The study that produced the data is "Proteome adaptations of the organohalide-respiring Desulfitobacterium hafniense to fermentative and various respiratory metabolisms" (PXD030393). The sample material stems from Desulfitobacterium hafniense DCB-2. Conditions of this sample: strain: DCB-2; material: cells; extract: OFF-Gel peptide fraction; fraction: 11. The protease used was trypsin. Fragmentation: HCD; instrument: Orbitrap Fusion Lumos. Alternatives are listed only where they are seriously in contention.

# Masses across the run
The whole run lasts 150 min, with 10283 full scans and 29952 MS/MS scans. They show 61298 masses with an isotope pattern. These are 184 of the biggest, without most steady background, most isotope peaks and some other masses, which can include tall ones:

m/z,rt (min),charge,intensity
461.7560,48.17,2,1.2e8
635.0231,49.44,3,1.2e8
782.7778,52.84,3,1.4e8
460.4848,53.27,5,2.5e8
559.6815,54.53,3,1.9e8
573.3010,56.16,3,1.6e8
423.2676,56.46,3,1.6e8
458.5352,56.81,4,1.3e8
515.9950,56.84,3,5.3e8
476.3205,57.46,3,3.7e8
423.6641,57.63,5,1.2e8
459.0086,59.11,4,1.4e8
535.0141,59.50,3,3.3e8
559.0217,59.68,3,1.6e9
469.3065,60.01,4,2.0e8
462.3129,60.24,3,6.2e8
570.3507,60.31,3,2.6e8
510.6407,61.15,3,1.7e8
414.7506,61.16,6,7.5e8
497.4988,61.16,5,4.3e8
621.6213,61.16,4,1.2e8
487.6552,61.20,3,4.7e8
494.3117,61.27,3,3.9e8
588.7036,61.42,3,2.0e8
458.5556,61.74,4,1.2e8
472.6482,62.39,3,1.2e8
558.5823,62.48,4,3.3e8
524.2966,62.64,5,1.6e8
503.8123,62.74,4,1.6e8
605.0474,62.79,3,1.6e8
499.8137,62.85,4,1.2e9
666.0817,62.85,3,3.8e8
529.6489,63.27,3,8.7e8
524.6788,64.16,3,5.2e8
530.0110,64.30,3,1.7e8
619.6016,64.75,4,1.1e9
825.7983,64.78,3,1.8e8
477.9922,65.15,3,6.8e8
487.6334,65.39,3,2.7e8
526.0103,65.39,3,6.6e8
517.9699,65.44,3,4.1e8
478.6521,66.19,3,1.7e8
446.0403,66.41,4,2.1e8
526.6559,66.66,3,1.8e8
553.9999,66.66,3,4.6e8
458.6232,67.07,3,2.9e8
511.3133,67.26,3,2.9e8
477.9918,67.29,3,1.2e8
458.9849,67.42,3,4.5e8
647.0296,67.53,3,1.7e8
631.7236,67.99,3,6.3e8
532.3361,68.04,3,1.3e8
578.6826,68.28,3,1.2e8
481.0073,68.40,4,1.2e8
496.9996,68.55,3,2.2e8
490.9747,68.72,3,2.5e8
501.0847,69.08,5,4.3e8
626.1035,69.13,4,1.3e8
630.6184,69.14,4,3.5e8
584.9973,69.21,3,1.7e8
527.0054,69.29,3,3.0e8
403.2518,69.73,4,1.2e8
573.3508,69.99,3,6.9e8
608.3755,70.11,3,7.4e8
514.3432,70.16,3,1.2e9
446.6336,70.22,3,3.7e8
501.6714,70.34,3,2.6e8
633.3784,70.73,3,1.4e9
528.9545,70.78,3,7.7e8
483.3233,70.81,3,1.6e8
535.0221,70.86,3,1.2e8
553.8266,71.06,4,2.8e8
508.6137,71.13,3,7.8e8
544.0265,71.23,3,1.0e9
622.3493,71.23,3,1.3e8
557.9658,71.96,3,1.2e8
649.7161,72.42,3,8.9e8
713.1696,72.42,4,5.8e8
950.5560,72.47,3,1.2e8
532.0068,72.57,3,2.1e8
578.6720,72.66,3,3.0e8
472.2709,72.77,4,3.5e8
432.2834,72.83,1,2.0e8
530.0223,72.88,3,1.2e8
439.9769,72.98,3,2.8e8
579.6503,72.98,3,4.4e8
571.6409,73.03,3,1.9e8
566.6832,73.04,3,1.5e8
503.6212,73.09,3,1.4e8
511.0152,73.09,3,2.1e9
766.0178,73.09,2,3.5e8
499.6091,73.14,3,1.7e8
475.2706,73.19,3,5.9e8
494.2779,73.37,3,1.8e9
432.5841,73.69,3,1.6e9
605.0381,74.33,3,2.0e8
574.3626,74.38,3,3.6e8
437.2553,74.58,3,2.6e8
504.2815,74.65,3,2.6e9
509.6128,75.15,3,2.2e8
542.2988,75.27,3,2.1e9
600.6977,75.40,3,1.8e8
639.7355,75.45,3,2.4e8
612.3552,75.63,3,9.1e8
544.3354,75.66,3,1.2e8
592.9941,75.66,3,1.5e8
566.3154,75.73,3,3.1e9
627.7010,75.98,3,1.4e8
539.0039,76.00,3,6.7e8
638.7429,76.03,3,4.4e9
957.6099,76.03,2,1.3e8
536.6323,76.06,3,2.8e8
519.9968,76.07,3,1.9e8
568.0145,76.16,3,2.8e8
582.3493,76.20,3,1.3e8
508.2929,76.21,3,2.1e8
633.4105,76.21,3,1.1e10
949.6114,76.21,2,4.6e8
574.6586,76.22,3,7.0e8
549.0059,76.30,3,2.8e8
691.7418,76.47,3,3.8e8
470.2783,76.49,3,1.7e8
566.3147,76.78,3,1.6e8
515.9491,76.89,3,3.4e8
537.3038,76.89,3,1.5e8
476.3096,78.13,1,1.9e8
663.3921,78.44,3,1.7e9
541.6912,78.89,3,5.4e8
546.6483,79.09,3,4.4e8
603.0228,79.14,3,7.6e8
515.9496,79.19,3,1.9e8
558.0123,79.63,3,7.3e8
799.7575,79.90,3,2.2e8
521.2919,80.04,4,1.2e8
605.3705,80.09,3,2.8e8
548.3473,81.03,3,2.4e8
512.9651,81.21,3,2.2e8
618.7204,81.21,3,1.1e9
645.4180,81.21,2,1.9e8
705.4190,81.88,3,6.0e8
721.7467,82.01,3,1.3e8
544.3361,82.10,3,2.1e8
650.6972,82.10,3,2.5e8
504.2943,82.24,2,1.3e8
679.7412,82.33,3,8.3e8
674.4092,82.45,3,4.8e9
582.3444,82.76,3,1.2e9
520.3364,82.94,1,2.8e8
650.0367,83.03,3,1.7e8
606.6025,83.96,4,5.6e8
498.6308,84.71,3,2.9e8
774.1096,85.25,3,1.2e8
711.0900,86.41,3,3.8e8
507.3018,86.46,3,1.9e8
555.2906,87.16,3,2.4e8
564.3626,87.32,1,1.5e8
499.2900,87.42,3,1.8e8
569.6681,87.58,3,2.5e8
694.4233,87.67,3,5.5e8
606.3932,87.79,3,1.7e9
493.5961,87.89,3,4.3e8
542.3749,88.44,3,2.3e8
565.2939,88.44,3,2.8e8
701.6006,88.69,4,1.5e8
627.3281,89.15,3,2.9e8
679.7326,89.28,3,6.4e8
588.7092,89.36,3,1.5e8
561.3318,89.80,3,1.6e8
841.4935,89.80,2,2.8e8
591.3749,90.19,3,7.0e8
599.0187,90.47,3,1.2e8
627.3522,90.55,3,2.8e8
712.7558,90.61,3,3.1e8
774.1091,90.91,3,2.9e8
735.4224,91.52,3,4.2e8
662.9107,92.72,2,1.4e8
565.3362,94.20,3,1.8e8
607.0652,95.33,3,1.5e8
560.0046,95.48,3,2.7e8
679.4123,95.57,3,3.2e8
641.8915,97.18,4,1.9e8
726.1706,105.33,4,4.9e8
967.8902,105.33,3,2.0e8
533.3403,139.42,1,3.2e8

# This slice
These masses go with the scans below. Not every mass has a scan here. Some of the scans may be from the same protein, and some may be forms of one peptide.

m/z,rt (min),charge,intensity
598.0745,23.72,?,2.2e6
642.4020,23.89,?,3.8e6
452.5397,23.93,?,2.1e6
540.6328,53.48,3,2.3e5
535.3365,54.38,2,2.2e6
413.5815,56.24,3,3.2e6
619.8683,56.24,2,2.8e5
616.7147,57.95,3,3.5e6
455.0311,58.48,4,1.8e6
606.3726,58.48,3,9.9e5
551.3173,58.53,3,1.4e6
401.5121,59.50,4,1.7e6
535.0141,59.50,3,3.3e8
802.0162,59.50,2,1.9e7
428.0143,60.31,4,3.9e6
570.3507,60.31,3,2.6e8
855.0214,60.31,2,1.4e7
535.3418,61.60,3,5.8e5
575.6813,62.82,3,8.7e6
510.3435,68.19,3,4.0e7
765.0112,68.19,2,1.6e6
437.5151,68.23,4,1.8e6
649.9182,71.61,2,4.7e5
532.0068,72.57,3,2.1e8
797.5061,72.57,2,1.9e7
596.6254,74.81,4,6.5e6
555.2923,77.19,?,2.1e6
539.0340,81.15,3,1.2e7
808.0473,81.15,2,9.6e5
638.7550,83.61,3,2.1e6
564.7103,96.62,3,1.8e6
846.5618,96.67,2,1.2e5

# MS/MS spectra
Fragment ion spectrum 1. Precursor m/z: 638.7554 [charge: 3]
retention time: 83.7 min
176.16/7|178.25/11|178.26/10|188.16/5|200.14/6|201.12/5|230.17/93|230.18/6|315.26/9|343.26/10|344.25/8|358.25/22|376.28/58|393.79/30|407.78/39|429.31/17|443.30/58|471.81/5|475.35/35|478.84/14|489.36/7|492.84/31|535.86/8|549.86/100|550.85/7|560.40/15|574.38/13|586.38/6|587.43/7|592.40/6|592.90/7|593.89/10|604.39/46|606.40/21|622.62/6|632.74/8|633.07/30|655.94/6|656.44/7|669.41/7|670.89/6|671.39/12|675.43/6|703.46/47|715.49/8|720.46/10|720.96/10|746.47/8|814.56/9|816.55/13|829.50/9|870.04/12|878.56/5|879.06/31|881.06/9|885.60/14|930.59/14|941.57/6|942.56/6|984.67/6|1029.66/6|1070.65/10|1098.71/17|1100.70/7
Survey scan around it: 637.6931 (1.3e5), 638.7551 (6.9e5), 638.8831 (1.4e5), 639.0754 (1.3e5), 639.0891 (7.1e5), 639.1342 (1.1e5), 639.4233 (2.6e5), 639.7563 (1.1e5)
Top candidate: [+229.1629]-K[+229.1629]QVAVNIVEVK[+229.1629] (high)
Assigned peaks:
y1	376.28
y2	475.35
y3	604.39
y4	703.46
y5	816.55
y6	930.59
y7	1029.66
y8	1100.70
y8 2+	550.85
b1	587.43
b2	715.49
b2 2+	358.25
b3	814.56
b3 2+	407.78
b4	885.60
b4 2+	443.30
b5	984.67
b5 2+	492.84
b6	1098.71
b6 2+	549.86
b7 2+	606.40
b8 2+	655.94
b9 2+	720.46
y3-H2O	586.38
prec-NH3 3+	633.07
tag ion	230.17
b8 2+ M+1	656.44
b9 2+ M+1	720.96

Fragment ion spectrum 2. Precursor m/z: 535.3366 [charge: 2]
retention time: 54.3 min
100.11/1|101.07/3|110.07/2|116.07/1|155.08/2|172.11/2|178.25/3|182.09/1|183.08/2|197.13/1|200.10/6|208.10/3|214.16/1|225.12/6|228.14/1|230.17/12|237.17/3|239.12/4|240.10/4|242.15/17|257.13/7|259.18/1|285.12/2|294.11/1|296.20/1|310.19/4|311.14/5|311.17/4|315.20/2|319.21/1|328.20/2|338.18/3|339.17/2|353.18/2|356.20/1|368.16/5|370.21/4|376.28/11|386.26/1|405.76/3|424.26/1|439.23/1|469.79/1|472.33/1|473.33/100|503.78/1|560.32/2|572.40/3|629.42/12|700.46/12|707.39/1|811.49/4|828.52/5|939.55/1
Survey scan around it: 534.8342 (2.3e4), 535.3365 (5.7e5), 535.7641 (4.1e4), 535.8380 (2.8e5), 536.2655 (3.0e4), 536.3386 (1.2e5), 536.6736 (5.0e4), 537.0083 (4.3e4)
Top candidate: LQQAGVPK[+229.1629] (high)
Assigned peaks:
y1	376.28
y2	473.33
y3	572.40
y4	629.42
y5	700.46
y6	828.52
b2	242.15
b3	370.21
y6-NH3	811.49
y7-NH3	939.55
b2-NH3	225.12
b3-NH3	353.18
a2	214.16
int QA-CO	172.11
int VP	197.13
int QA	200.10
int AGV	228.14
int QQ	257.13
int QAGV	356.20
imm. Q	101.07
tag ion	230.17

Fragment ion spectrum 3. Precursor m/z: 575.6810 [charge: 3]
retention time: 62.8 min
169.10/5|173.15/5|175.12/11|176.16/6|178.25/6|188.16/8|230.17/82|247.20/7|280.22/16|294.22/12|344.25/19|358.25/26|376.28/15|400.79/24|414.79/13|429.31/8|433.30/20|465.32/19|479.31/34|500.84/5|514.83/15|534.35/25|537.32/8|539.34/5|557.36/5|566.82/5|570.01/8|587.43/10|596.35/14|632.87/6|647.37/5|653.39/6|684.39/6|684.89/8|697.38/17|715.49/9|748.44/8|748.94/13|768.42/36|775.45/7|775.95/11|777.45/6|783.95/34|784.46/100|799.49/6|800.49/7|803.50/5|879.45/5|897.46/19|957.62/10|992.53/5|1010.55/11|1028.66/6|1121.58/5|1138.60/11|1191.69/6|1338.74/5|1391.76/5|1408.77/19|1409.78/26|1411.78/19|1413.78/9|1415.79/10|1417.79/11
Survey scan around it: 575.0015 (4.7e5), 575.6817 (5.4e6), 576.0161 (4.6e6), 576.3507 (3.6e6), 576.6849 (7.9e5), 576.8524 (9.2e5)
Top candidate: [+229.1629]-K[+229.1629]QLEAM[+31.9898]TGK[+229.1629] (fairly high)
Assigned peaks:
y1	376.28
y2	433.30
y3	534.35
y4	697.38
y5	768.42
y6	897.46
y7	1010.55
y8	1138.60
b1	587.43
b1 2+	294.22
b2	715.49
b2 2+	358.25
b3 2+	414.79
b4	957.62
b4 2+	479.31
b5	1028.66
b5 2+	514.83
b6	1191.69
b6 2+	596.35
y6-H2O	879.45
y7-H2O	992.53
y8-NH3	1121.58
prec-NH3 3+	570.01
tag ion	230.17

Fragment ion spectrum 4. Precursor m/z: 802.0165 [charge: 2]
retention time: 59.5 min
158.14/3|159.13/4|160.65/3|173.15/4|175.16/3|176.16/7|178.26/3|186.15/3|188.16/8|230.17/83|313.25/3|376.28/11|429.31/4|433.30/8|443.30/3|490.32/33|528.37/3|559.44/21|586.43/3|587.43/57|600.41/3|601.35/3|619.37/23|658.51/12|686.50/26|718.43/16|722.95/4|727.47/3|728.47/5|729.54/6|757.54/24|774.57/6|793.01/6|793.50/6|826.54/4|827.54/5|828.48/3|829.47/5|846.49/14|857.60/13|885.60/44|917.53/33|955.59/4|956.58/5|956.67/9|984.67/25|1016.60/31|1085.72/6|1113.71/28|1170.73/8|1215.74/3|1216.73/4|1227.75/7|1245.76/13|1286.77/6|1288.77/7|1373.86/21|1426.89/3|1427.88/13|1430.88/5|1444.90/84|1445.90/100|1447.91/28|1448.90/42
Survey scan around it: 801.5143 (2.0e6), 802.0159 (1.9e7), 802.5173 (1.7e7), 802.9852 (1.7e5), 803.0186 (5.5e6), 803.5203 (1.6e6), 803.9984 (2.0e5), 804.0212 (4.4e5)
Top candidate: [+229.1629]-K[+229.1629]VAQVEGGK[+229.1629] (high)
Assigned peaks:
y1	376.28
y2	433.30
y3	490.32
y4	619.37
y5	718.43
y6	846.49
y7	917.53
y8	1016.60
b1	587.43
b2	686.50
b3	757.54
b4	885.60
b4 2+	443.30
b5	984.67
b6	1113.71
b7	1170.73
b8	1227.75
y4-H2O	601.35
y6-H2O	828.48
y6-NH3	829.47
a1	559.44
a2	658.51
a3	729.54
a4	857.60
a5	956.67
a6	1085.72
prec-H2O 2+	793.01
prec-NH3 2+	793.50
tag ion	230.17

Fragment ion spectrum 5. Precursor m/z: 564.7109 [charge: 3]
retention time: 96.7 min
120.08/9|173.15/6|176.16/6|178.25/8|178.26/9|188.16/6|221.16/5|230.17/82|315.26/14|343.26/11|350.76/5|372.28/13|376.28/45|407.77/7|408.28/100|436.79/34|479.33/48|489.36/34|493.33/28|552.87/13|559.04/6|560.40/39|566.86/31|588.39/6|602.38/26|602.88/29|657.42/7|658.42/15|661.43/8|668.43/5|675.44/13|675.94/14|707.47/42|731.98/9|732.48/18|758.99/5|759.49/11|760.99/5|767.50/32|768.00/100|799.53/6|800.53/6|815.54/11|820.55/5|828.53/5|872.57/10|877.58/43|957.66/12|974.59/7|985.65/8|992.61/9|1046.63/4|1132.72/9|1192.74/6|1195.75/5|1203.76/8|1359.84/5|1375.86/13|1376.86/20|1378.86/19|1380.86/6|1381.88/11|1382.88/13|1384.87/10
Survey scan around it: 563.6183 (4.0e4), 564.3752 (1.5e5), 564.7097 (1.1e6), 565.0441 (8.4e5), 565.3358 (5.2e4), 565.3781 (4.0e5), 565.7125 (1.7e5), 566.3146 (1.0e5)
Top candidate: [+229.1629]-IK[+229.1629]DGIFALK[+229.1629] (high)
Assigned peaks:
y1	376.28
y2	489.36
y3	560.40
y4	707.47
y5	820.55
y6	877.58
y7	992.61
y8 2+	675.44
b1	343.26
b2 2+	350.76
b3	815.54
b3 2+	408.28
b4	872.57
b4 2+	436.79
b5	985.65
b5 2+	493.33
b6	1132.72
b6 2+	566.86
b7	1203.76
b7 2+	602.38
y7-H2O	974.59
a1	315.26
a5	957.66
prec-NH3 3+	559.04
imm. F	120.08
tag ion	230.17
b7 2+ M+1	602.88
y8 2+ M+1	675.94

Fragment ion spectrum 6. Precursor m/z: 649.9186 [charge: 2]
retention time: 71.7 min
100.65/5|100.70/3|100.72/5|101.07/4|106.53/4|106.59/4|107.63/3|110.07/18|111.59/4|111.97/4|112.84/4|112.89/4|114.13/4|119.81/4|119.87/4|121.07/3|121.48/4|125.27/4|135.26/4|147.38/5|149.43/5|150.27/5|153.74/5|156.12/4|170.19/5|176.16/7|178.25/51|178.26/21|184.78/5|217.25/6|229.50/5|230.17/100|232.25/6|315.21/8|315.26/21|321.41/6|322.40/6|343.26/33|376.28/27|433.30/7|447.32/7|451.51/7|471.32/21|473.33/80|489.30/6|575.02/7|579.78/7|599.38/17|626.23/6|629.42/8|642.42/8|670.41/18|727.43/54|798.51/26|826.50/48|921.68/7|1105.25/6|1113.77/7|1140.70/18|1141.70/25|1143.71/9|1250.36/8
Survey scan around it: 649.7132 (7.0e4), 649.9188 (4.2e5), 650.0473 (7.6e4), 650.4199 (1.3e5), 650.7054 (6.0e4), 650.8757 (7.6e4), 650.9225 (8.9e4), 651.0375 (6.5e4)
Relative to scan 2, the neutral mass is about 229.16 Da heavier. Recurring here: scan 2's y1, y2 and y4. Moved by the same mass: that scan's b2 to 471.32, b3 to 599.38.
Top candidate: [+229.1629]-LQQAGVPK[+229.1629] (high)
Assigned peaks:
y1	376.28
y2	473.33
y4	629.42
b1	343.26
b2	471.32
b3	599.38
b4	670.41
b5	727.43
b6	826.50
a1	315.26
a4	642.42
a6	798.51
imm. Q	101.07
tag ion	230.17

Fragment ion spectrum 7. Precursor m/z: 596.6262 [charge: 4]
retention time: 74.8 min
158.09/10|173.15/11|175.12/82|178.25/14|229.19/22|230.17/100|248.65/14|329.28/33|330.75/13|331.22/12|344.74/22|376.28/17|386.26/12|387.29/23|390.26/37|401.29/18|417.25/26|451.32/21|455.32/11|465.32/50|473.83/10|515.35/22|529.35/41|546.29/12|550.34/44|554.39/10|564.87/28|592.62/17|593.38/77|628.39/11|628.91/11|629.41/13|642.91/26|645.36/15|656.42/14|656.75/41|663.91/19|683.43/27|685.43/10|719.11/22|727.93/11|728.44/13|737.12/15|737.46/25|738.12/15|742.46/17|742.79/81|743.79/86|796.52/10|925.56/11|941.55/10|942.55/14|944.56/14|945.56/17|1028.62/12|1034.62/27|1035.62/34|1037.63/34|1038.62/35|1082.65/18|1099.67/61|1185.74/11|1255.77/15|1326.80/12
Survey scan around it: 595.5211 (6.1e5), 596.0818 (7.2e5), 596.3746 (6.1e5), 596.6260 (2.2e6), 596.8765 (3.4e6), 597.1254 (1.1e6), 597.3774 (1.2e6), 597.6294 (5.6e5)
Top candidate: [+229.1629]-TK[+229.1629]LQQAGVPK[+229.1629]VEIER (high)
Assigned peaks:
y1	175.12
y3	417.25
y4	546.29
y5	645.36
y7	1099.67
y7 2+	550.34
y9	1255.77
y9 2+	628.39
y10	1326.80
y10 2+	663.91
y11 2+	727.93
b1	331.22
b2 2+	344.74
b3 2+	401.29
b4 2+	465.32
b5 2+	529.35
b6 2+	564.87
b7	1185.74
b7 2+	593.38
b8 2+	642.91
b12 3+	656.42
y1-NH3	158.09
y7-NH3	1082.65
int PK[+229.1629]	455.32
int VPK[+229.1629]	554.39
int PK[+229.1629]VE	683.43
int PK[+229.1629]VEI	796.52
int PK[+229.1629]VEIE	925.56
tag ion	230.17
y11 2+ M+1	728.44

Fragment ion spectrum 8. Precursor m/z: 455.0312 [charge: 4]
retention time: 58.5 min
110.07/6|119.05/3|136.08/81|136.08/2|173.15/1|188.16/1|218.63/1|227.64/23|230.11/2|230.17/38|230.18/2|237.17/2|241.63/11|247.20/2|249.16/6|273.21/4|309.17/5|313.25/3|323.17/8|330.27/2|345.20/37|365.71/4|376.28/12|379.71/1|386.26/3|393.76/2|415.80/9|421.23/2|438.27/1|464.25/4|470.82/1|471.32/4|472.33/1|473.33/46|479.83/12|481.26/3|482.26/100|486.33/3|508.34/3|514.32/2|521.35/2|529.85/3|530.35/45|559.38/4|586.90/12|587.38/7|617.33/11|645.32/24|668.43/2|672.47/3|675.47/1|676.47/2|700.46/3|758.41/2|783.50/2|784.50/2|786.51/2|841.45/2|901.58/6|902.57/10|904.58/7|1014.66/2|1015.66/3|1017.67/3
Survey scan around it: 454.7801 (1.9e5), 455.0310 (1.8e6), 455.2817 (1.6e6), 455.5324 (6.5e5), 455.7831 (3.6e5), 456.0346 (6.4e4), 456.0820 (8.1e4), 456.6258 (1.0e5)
Top candidate: [+229.1629]-DHYITQK[+229.1629]PK[+229.1629] (high)
Assigned peaks:
y1	376.28
y2	473.33
y2 2+	237.17
y3 2+	415.80
y4 2+	479.83
y5 2+	530.35
y6 2+	586.90
y7 2+	668.43
b1	345.20
b2	482.26
b2 2+	241.63
b3	645.32
b3 2+	323.17
b4	758.41
b4 2+	379.71
y4-NH3 2+	471.32
y5-H2O 2+	521.35
b2-H2O	464.25
b5-H2O	841.45
b5-H2O 2+	421.23
a3	617.33
int TQ	230.11
int QK[+229.1629]	486.33
int TQK[+229.1629]	587.38
int ITQK[+229.1629]	700.46
imm. H	110.07
imm. Y	136.08
tag ion	230.17

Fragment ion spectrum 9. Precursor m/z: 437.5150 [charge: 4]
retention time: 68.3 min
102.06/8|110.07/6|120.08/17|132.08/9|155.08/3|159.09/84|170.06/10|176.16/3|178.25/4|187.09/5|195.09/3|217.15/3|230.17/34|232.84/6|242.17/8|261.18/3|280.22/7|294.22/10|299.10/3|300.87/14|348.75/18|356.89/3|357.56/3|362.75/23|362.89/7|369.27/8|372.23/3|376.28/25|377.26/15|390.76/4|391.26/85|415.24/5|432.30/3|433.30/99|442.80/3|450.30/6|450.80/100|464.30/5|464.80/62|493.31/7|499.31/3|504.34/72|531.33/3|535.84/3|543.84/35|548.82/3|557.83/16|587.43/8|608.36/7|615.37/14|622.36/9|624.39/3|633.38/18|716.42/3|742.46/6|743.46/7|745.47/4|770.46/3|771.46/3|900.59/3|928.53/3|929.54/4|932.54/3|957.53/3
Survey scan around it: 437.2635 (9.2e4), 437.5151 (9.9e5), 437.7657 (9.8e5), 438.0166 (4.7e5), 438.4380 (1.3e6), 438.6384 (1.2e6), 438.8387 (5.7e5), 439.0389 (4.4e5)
Top candidate: [+229.1629]-K[+229.1629]HGFWEAGK[+229.1629] (high)
Assigned peaks:
y1	376.28
y2	433.30
y2 2+	217.15
y3	504.34
y4	633.38
b1	587.43
b1 2+	294.22
b2 2+	362.75
b2 3+	242.17
b3 2+	391.26
b3 3+	261.18
b4 2+	464.80
b5 2+	557.83
b5 3+	372.23
b6 2+	622.36
b6 3+	415.24
y4-H2O	615.37
int HG	195.09
imm. E	102.06
imm. H	110.07
imm. F	120.08
imm. W	159.09
tag ion	230.17

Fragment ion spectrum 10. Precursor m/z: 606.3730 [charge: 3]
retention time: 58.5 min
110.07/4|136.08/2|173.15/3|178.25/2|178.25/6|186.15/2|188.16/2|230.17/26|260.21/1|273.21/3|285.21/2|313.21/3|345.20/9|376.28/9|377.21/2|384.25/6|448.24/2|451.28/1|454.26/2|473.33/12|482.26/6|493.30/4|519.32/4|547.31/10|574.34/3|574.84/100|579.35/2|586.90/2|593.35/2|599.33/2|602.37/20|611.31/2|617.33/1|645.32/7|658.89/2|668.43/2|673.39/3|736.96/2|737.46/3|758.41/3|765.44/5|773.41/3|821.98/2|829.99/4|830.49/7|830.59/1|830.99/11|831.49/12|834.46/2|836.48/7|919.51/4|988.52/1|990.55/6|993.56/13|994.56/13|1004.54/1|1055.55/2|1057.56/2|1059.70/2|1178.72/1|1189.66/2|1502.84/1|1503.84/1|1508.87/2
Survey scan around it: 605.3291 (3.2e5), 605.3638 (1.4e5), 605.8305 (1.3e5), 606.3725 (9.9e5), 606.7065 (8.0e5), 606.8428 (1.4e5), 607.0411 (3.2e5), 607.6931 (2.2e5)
Same neutral mass as scan 8, in a different charge state and at about the same time. Recurring here: that scan's b1, b2, b3, b4, y1, y2, y6 2+ and y7 2+.
Top candidate: [+229.1629]-DHYITQK[+229.1629]PK[+229.1629] (high)
Assigned peaks:
y1	376.28
y2	473.33
y3	830.59
y5	1059.70
y6 2+	586.90
y7 2+	668.43
y8 2+	736.96
b1	345.20
b2	482.26
b3	645.32
b4	758.41
a2	454.26
a3	617.33
imm. H	110.07
imm. Y	136.08
tag ion	230.17

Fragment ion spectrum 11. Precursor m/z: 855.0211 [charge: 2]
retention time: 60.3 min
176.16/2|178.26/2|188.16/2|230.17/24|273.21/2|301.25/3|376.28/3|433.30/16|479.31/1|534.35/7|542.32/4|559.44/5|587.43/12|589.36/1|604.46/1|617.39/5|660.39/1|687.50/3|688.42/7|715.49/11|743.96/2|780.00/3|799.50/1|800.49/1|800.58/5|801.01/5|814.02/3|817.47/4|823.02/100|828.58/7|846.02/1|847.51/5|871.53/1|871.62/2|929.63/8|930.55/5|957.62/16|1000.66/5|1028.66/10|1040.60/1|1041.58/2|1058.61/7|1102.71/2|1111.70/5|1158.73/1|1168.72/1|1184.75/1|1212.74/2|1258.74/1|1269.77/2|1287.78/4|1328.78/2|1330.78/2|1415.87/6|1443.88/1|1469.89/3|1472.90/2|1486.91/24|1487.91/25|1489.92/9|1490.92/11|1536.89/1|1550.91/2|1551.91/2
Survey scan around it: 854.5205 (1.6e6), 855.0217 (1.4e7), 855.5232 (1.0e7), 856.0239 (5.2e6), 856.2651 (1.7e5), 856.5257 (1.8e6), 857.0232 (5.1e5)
Compared with scan 3, the neutral mass is about 15.99 Da lighter. The peaks in common include that scan's b1, b2, b4, b4 2+, b5, y1, y2 and y3.
Top candidate: [+229.1629]-K[+229.1629]QLEAM[+15.9949]TGK[+229.1629] (high)
Assigned peaks:
y1	376.28
y2	433.30
y3	534.35
b1	587.43
b2	715.49
b3	828.58
b4	957.62
b4 2+	479.31
b5	1028.66
y4-CH4SO	617.39
y5-CH4SO	688.42
y6-CH4SO	817.47
y7-CH4SO	930.55
y8-CH4SO	1058.61
b6-CH4SO	1111.70
b7-CH4SO	1212.74
b7-H2O	1258.74
b8-CH4SO	1269.77
a1	559.44
a2	687.50
a3	800.58
a4	929.63
a5	1000.66
prec-CH4SO 2+	823.02
prec-H2O 2+	846.02
tag ion	230.17

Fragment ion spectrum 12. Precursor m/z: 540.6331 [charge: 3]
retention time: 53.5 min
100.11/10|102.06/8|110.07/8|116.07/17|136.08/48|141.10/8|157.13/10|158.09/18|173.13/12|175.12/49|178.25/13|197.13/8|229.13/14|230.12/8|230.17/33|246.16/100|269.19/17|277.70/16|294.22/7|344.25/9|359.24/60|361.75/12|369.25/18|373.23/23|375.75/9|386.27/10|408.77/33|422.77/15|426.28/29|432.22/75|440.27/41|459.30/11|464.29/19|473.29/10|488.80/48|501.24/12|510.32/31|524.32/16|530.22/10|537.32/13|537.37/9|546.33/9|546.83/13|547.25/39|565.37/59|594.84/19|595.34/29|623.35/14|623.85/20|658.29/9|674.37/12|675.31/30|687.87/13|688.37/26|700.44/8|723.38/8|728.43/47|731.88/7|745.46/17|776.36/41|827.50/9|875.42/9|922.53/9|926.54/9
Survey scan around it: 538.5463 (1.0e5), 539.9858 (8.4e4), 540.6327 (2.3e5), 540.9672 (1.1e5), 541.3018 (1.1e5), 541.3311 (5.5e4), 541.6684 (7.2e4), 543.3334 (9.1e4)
Top candidate: [+229.1629]-RPVYVTQN[+0.9840]GEAR (high)
Assigned peaks:
y1	175.12
y2	246.16
y4	432.22
y5	547.25
y6	675.31
y7	776.36
y8	875.42
b1	386.27
b4	745.46
b4 2+	373.23
b5 2+	422.77
b6 2+	473.29
b7 2+	537.32
b8 2+	594.84
b9 2+	623.35
b10 2+	687.87
y1-NH3	158.09
y2-NH3	229.13
y5-NH3	530.22
y6-NH3	658.29
b3-NH3	565.37
b4-NH3	728.43
b5-NH3	827.50
b6-H2O 2+	464.29
int PV	197.13
int TQ	230.12
int PVYVTQ	688.37
imm. E	102.06
imm. Y	136.08
tag ion	230.17
b9 2+ M+1	623.85

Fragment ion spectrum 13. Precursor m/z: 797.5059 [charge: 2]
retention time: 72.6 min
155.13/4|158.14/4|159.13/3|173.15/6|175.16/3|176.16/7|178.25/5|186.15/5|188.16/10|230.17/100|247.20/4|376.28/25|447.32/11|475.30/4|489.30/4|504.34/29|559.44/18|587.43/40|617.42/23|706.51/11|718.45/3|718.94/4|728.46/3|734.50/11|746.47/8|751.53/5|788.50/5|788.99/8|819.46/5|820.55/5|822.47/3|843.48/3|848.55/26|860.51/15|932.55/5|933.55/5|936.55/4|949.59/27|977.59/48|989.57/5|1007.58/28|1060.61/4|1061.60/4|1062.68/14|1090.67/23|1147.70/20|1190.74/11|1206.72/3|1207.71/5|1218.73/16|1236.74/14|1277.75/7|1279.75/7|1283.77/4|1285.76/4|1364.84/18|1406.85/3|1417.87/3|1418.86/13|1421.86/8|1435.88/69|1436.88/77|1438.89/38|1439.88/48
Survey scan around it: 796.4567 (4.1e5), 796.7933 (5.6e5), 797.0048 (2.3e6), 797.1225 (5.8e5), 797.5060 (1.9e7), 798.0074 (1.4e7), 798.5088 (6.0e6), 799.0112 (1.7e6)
Top candidate: [+229.1629]-K[+229.1629]FNELGAK[+229.1629] (high)
Assigned peaks:
y1	376.28
y2	447.32
y3	504.34
y4	617.42
y5	746.47
y6	860.51
y7	1007.58
b1	587.43
b2	734.50
b3	848.55
b4	977.59
b4 2+	489.30
b5	1090.67
b6	1147.70
b7	1218.73
y5-H2O	728.46
y6-NH3	843.48
y7-H2O	989.57
a1	559.44
a2	706.51
a3	820.55
a4	949.59
a5	1062.68
a7	1190.74
prec-H2O 2+	788.50
prec-NH3 2+	788.99
tag ion	230.17

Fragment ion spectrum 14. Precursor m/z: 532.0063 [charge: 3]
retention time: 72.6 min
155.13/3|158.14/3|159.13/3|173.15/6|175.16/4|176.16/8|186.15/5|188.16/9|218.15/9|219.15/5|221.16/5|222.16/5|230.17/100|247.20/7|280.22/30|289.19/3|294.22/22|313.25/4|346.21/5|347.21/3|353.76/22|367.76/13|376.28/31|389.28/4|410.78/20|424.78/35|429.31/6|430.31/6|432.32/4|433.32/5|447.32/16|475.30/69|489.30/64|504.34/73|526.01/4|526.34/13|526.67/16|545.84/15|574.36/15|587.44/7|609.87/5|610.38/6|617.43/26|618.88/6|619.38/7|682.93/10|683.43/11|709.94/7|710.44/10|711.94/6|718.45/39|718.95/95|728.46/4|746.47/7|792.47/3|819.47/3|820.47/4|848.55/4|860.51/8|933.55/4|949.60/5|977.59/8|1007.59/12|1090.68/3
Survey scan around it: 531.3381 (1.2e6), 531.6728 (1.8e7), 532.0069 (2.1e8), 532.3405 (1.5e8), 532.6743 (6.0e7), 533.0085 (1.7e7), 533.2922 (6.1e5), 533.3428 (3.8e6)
The same neutral mass as scan 13, in a different charge state and at about the same time. Recurring here: scan 13's b5, y1, y2, y3, y4, y5, y6 and y7.
Top candidate: [+229.1629]-K[+229.1629]FNELGAK[+229.1629] (high)
Assigned peaks:
y1	376.28
y2	447.32
y3	504.34
y4	617.43
y5	746.47
y6	860.51
y7	1007.59
b1	587.44
b1 2+	294.22
b2 2+	367.76
b3	848.55
b3 2+	424.78
b4	977.59
b4 2+	489.30
b5	1090.68
b5 2+	545.84
b6 2+	574.36
b7 2+	609.87
y2-H2O	429.31
y5-H2O	728.46
a4	949.60
prec-H2O 3+	526.01
prec-NH3 3+	526.34
tag ion	230.17
prec-NH3 3+ M+1	526.67
b7 2+ M+1	610.38

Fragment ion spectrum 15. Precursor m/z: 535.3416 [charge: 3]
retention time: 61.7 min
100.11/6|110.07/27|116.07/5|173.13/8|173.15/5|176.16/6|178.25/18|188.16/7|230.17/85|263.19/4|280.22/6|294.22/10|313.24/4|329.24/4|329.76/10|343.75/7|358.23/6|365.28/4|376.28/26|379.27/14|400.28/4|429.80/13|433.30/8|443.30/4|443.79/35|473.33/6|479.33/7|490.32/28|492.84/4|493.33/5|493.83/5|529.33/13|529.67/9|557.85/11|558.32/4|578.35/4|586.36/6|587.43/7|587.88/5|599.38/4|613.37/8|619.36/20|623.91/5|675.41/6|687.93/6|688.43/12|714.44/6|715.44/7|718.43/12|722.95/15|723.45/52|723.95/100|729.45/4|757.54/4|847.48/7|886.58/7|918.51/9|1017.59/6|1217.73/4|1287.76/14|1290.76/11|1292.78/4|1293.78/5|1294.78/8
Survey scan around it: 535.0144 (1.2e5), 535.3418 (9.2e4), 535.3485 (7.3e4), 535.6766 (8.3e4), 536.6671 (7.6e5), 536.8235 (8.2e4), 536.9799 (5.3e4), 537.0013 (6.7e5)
Against scan 4, the neutral mass is about 0.98 Da heavier. Shared peaks include scan 4's b1, b3, y1, y2, y3, y4 and y5. Shifted by that mass, divided by the ion's charge: scan 4's b4 to 886.58, b4 2+ to 443.79, y6 to 847.48, y7 to 918.51, y8 to 1017.59.
Top candidate: [+229.1629]-K[+229.1629]VAQ[+0.9840]VEGGK[+229.1629] (high)
Assigned peaks:
y1	376.28
y2	433.30
y3	490.32
y4	619.36
y5	718.43
y6	847.48
y7	918.51
y8	1017.59
b1	587.43
b1 2+	294.22
b2 2+	343.75
b3	757.54
b3 2+	379.27
b4	886.58
b4 2+	443.79
b5 2+	493.33
b6 2+	557.85
b7 2+	586.36
tag ion	230.17
b5 2+ M+1	493.83

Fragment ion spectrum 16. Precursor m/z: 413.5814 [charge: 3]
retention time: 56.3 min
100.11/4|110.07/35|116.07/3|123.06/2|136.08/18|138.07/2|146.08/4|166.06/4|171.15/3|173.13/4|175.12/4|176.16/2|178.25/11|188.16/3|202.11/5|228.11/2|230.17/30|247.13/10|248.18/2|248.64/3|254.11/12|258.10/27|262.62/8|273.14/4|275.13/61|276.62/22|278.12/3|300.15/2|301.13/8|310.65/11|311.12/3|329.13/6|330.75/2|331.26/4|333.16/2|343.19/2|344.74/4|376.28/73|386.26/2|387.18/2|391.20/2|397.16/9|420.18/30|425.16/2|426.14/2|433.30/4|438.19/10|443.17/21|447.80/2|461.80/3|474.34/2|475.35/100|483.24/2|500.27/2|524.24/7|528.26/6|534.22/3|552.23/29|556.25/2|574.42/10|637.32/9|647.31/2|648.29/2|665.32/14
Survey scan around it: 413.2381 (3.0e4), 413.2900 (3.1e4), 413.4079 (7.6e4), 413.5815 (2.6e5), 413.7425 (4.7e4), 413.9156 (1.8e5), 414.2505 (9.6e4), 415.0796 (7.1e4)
Top candidate: HHYNLVVK[+229.1629] (high)
Assigned peaks:
y1	376.28
y2	475.35
y3	574.42
b2	275.13
b2 2+	138.07
b3	438.19
b4	552.23
b4 2+	276.62
b5	665.32
b5 2+	333.16
b3-H2O	420.18
b4-H2O	534.22
b5-H2O	647.31
b5-NH3	648.29
a2	247.13
a4	524.24
a5	637.32
int HY-CO	273.14
int YN	278.12
int HY	301.13
int YNL	391.20
int HYNL	528.26
imm. H	110.07
imm. Y	136.08
tag ion	230.17

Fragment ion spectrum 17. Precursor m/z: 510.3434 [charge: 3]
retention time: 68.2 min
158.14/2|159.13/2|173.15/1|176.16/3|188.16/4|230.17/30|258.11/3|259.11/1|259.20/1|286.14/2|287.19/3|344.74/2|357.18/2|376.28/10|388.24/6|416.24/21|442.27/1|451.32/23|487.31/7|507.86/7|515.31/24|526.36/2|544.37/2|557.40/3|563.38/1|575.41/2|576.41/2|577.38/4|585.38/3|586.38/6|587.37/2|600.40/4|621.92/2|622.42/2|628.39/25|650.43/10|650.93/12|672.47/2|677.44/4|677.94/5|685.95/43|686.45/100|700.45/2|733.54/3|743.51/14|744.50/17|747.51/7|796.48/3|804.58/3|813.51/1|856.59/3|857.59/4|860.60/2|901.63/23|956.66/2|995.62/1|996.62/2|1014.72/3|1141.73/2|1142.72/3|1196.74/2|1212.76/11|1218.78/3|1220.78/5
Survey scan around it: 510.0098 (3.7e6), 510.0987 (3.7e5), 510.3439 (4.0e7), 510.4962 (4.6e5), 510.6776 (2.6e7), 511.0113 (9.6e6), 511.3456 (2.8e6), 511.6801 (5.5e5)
Top candidate: [+229.1629]-GEVLPAK[+229.1629]K[+229.1629] (high)
Assigned peaks:
y1	376.28
y2	733.54
y3	804.58
y4	901.63
y4 2+	451.32
y5	1014.72
y5 2+	507.86
y6 2+	557.40
y7 2+	621.92
b1	287.19
b2	416.24
b3	515.31
b4	628.39
b6	796.48
b7 2+	577.38
a1	259.20
a2	388.24
a3	487.31
a4	600.40
int PAK[+229.1629]	526.36
tag ion	230.17
y7 2+ M+1	622.42

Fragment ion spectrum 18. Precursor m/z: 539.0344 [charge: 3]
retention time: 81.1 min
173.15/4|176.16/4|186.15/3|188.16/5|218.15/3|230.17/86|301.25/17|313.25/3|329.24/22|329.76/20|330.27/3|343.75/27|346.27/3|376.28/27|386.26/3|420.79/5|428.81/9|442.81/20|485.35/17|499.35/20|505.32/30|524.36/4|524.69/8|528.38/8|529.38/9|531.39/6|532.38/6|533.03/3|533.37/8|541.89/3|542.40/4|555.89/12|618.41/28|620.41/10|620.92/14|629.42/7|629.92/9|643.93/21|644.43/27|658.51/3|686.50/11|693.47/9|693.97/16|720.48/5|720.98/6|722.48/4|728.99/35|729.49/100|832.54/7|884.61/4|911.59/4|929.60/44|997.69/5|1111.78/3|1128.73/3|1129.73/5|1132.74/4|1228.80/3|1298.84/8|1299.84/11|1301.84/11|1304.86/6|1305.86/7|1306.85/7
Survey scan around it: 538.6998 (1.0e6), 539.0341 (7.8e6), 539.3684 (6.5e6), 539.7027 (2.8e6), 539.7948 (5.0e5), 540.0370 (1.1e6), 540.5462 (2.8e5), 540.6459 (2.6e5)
Top candidate: [+229.1629]-VK[+229.1629]PTLLEK[+229.1629] (high)
Assigned peaks:
y1	376.28
y2	505.32
y3	618.41
y5	832.54
y6	929.60
y7 2+	643.93
b1	329.24
b2	686.50
b2 2+	343.75
b4	884.61
b4 2+	442.81
b5	997.69
b5 2+	499.35
b6 2+	555.89
b7 2+	620.41
y6-H2O	911.59
a1	301.25
a2	658.51
prec-H2O 3+	533.03
tag ion	230.17
b7 2+ M+1	620.92
y7 2+ M+1	644.43

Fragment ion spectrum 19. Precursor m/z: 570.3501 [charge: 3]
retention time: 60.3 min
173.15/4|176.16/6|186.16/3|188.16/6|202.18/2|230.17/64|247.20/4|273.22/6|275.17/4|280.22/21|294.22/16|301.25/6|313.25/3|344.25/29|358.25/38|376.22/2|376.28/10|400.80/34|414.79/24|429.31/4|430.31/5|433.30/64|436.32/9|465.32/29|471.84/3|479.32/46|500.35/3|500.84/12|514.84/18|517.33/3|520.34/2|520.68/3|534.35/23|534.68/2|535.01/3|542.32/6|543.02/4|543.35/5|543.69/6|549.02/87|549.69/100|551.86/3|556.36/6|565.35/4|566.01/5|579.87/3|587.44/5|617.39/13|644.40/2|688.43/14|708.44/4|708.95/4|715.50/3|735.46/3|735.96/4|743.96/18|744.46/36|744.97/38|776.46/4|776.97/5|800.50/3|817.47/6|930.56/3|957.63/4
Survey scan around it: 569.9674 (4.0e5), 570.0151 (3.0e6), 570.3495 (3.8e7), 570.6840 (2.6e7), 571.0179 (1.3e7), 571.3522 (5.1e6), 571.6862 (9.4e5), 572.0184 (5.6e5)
The same neutral mass as scan 11, at another charge and at about the same time. Shared peaks include scan 11's b1, b2, b4, b4 2+, y1, y2 and y3.
Top candidate: [+229.1629]-K[+229.1629]QLEAM[+15.9949]TGK[+229.1629] (high)
Assigned peaks:
y1	376.28
y2	433.30
y3	534.35
b1	587.44
b1 2+	294.22
b2	715.50
b2 2+	358.25
b3 2+	414.79
b4	957.63
b4 2+	479.32
b5 2+	514.84
y3-NH3	517.33
y4-CH4SO	617.39
y5-CH4SO	688.43
y6-CH4SO	817.47
y7-CH4SO	930.56
prec-CH4SO 3+	549.02
tag ion	230.17

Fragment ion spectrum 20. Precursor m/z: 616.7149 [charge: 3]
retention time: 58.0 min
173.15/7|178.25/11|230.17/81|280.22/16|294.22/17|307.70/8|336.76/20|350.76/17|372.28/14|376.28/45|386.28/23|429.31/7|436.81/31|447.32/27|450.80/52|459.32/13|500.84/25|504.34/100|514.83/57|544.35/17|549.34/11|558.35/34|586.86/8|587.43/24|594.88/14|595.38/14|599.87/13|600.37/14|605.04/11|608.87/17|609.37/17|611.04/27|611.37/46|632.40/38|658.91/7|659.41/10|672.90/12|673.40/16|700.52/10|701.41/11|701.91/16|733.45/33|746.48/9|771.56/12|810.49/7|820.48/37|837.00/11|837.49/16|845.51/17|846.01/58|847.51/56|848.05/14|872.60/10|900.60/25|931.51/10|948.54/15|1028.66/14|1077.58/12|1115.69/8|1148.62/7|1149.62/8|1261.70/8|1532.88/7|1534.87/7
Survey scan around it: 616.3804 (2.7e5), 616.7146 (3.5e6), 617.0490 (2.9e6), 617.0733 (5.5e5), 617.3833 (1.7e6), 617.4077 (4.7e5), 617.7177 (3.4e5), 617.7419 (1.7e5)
Top candidate: [+229.1629]-K[+229.1629]LAEQSTQGAK[+229.1629] (high)
Assigned peaks:
y1	376.28
y2	447.32
y3	504.34
y4	632.40
y5	733.45
y6	820.48
y7	948.54
y8	1077.58
y9	1148.62
y10	1261.70
b1	587.43
b1 2+	294.22
b2	700.52
b2 2+	350.76
b3	771.56
b3 2+	386.28
b4	900.60
b4 2+	450.80
b5	1028.66
b5 2+	514.83
b6	1115.69
b6 2+	558.35
b7 2+	608.87
b8 2+	672.90
b9 2+	701.41
y2-H2O	429.31
y7-NH3	931.51
b6-H2O 2+	549.34
b7-H2O 2+	599.87
a4	872.60
prec-NH3 3+	611.04
tag ion	230.17
b7-H2O 2+ M+1	600.37
b7 2+ M+1	609.37
prec-NH3 3+ M+1	611.37
b8 2+ M+1	673.40
b9 2+ M+1	701.91
y9 M+1	1149.62

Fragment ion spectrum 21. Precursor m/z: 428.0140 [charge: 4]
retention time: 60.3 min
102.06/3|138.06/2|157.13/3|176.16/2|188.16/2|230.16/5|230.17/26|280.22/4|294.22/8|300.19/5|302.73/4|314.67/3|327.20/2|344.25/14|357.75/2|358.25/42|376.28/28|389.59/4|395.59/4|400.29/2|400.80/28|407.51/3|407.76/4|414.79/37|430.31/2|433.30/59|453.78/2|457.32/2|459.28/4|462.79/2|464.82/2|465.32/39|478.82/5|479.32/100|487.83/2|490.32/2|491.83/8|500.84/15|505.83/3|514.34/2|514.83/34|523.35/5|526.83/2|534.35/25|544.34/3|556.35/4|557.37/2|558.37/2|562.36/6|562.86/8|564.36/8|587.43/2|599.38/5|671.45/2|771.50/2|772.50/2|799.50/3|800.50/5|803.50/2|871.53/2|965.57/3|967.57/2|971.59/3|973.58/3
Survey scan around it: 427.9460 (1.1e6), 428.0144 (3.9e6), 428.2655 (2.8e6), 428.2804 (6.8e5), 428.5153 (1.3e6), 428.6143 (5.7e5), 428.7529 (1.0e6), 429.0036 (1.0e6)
The same neutral mass as scan 11, at another charge and at about the same time. The peaks in common include scan 11's b1, b4 2+, y1, y2 and y3.
Top candidate: [+229.1629]-K[+229.1629]QLEAM[+15.9949]TGK[+229.1629] (high)
Assigned peaks:
y1	376.28
y2	433.30
y3	534.35
b1	587.43
b1 2+	294.22
b2 2+	358.25
b3 2+	414.79
b4 2+	479.32
b5 2+	514.83
b5-H2O 2+	505.83
imm. E	102.06
tag ion	230.17

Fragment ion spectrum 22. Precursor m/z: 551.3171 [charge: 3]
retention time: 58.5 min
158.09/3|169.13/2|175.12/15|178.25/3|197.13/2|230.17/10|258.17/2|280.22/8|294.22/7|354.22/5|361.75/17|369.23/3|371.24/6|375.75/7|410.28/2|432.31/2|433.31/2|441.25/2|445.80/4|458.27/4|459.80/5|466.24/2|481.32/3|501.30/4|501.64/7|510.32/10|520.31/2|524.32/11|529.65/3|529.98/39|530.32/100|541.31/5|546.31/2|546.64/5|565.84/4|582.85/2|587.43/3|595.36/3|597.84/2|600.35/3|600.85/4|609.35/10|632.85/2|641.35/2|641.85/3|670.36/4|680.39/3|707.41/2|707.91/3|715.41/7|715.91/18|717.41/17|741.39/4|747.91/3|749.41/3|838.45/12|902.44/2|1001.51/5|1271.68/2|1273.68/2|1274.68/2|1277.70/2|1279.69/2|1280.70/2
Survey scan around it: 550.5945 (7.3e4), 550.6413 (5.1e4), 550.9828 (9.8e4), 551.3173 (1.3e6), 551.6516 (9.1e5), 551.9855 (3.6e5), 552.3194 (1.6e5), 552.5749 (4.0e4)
Top candidate: [+229.1629]-K[+229.1629]YPAEM[+15.9949]SPVR (high)
Assigned peaks:
y1	175.12
y3	371.24
y4	458.27
y8	902.44
b1	587.43
b1 2+	294.22
b2 2+	375.75
b4 2+	459.80
b5 2+	524.32
b6 2+	597.84
b7 2+	641.35
y1-NH3	158.09
y3-NH3	354.22
y4-NH3	441.25
y5-CH4SO	541.31
y6-CH4SO	670.36
y7-CH4SO	741.39
y8-CH4SO	838.45
y9-CH4SO	1001.51
prec-CH4SO 3+	529.98
tag ion	230.17
b7 2+ M+1	641.85

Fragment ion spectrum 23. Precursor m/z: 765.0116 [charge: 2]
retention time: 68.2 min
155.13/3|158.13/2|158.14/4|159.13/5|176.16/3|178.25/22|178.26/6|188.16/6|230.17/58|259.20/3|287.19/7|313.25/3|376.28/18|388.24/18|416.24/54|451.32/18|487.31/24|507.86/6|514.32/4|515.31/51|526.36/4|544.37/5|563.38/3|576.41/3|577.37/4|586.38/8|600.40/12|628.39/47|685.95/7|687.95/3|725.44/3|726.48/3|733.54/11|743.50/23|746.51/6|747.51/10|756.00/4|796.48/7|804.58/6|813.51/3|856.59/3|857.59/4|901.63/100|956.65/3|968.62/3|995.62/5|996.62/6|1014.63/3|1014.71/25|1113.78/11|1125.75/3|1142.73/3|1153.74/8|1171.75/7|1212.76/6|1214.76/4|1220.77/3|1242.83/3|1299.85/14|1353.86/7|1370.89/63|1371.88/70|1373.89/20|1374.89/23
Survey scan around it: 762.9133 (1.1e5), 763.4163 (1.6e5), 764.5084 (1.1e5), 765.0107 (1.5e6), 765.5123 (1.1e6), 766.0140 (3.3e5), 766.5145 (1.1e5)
Same neutral mass as scan 17, in a different charge state and at about the same time. Recurring here: that scan's b7 2+, y1, y2, y3, y4, y4 2+, y5 and y5 2+.
Top candidate: [+229.1629]-GEVLPAK[+229.1629]K[+229.1629] (high)
Assigned peaks:
y1	376.28
y2	733.54
y3	804.58
y4	901.63
y4 2+	451.32
y5	1014.71
y5 2+	507.86
y6	1113.78
y7	1242.83
b1	287.19
b2	416.24
b3	515.31
b4	628.39
b5	725.44
b6	796.48
b7	1153.74
b7 2+	577.37
a1	259.20
a2	388.24
a3	487.31
a4	600.40
a7	1125.75
prec-H2O 2+	756.00
int PAK[+229.1629]	526.36
tag ion	230.17

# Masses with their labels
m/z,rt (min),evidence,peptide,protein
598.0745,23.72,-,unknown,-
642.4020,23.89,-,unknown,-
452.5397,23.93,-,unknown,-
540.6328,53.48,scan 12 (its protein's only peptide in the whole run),[+229.1629]-RPVYVTQN[+0.9840]GEAR,Antitoxin (B8FUY9) (rests on one peptide)
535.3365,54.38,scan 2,LQQAGVPK[+229.1629],rpsC
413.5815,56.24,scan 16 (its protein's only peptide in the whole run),HHYNLVVK[+229.1629],Methyltransferase type 12 (B8FVR5) (rests on one peptide)
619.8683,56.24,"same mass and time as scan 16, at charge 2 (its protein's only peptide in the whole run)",HHYNLVVK[+229.1629],Methyltransferase type 12 (B8FVR5) (rests on one peptide)
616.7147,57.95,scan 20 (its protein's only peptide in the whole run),[+229.1629]-K[+229.1629]LAEQSTQGAK[+229.1629],Methyl-accepting chemotaxis sensory transducer (B8FVN3) (rests on one peptide)
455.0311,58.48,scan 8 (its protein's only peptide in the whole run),[+229.1629]-DHYITQK[+229.1629]PK[+229.1629],Metal dependent phosphohydrolase (B8FVP2) (rests on one peptide)
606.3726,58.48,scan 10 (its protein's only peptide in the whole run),[+229.1629]-DHYITQK[+229.1629]PK[+229.1629],Metal dependent phosphohydrolase (B8FVP2) (rests on one peptide)
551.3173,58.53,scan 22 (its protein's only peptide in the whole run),[+229.1629]-K[+229.1629]YPAEM[+15.9949]SPVR,CRISPR-associated HD domain protein (B8FSK9) (rests on one peptide)
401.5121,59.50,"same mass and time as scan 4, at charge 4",[+229.1629]-K[+229.1629]VAQVEGGK[+229.1629],rpsC
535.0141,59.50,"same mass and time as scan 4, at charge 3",[+229.1629]-K[+229.1629]VAQVEGGK[+229.1629],rpsC
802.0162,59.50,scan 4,[+229.1629]-K[+229.1629]VAQVEGGK[+229.1629],rpsC
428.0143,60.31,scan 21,[+229.1629]-K[+229.1629]QLEAM[+15.9949]TGK[+229.1629],rpsC
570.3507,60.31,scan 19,[+229.1629]-K[+229.1629]QLEAM[+15.9949]TGK[+229.1629],rpsC
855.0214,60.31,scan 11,[+229.1629]-K[+229.1629]QLEAM[+15.9949]TGK[+229.1629],rpsC
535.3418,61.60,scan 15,[+229.1629]-K[+229.1629]VAQ[+0.9840]VEGGK[+229.1629],rpsC
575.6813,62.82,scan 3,[+229.1629]-K[+229.1629]QLEAM[+31.9898]TGK[+229.1629],rpsC
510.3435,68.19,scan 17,[+229.1629]-GEVLPAK[+229.1629]K[+229.1629],rpsC
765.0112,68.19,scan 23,[+229.1629]-GEVLPAK[+229.1629]K[+229.1629],rpsC
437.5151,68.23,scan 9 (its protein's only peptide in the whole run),[+229.1629]-K[+229.1629]HGFWEAGK[+229.1629],GCN5-related N-acetyltransferase (B8FZY4) (rests on one peptide)
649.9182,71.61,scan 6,[+229.1629]-LQQAGVPK[+229.1629],rpsC
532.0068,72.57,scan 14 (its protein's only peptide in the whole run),[+229.1629]-K[+229.1629]FNELGAK[+229.1629],ftsH (rests on one peptide)
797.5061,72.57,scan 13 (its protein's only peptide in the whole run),[+229.1629]-K[+229.1629]FNELGAK[+229.1629],ftsH (rests on one peptide)
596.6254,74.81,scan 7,[+229.1629]-TK[+229.1629]LQQAGVPK[+229.1629]VEIER,rpsC
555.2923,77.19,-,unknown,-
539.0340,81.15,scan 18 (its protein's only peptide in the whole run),[+229.1629]-VK[+229.1629]PTLLEK[+229.1629],Aromatic acid exporter family member 1 (B8FXF8) (rests on one peptide)
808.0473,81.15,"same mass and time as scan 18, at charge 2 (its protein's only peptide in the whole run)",[+229.1629]-VK[+229.1629]PTLLEK[+229.1629],Aromatic acid exporter family member 1 (B8FXF8) (rests on one peptide)
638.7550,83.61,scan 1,[+229.1629]-K[+229.1629]QVAVNIVEVK[+229.1629],rpsC
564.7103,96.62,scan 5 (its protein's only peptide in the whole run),[+229.1629]-IK[+229.1629]DGIFALK[+229.1629],Dockerin type 1 (B8FTA4) (rests on one peptide)
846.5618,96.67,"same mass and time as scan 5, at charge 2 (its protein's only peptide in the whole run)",[+229.1629]-IK[+229.1629]DGIFALK[+229.1629],Dockerin type 1 (B8FTA4) (rests on one peptide)

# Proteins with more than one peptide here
- Scans 1, 2, 3, 4, 6, 7, 11, 15, 17, 19, 21 and 23: 6 peptides of Small ribosomal subunit protein uS3 (rpsC, B8G1X2). These scans cover residues 44-58, 88-106 and 204-219 of its 219 residues.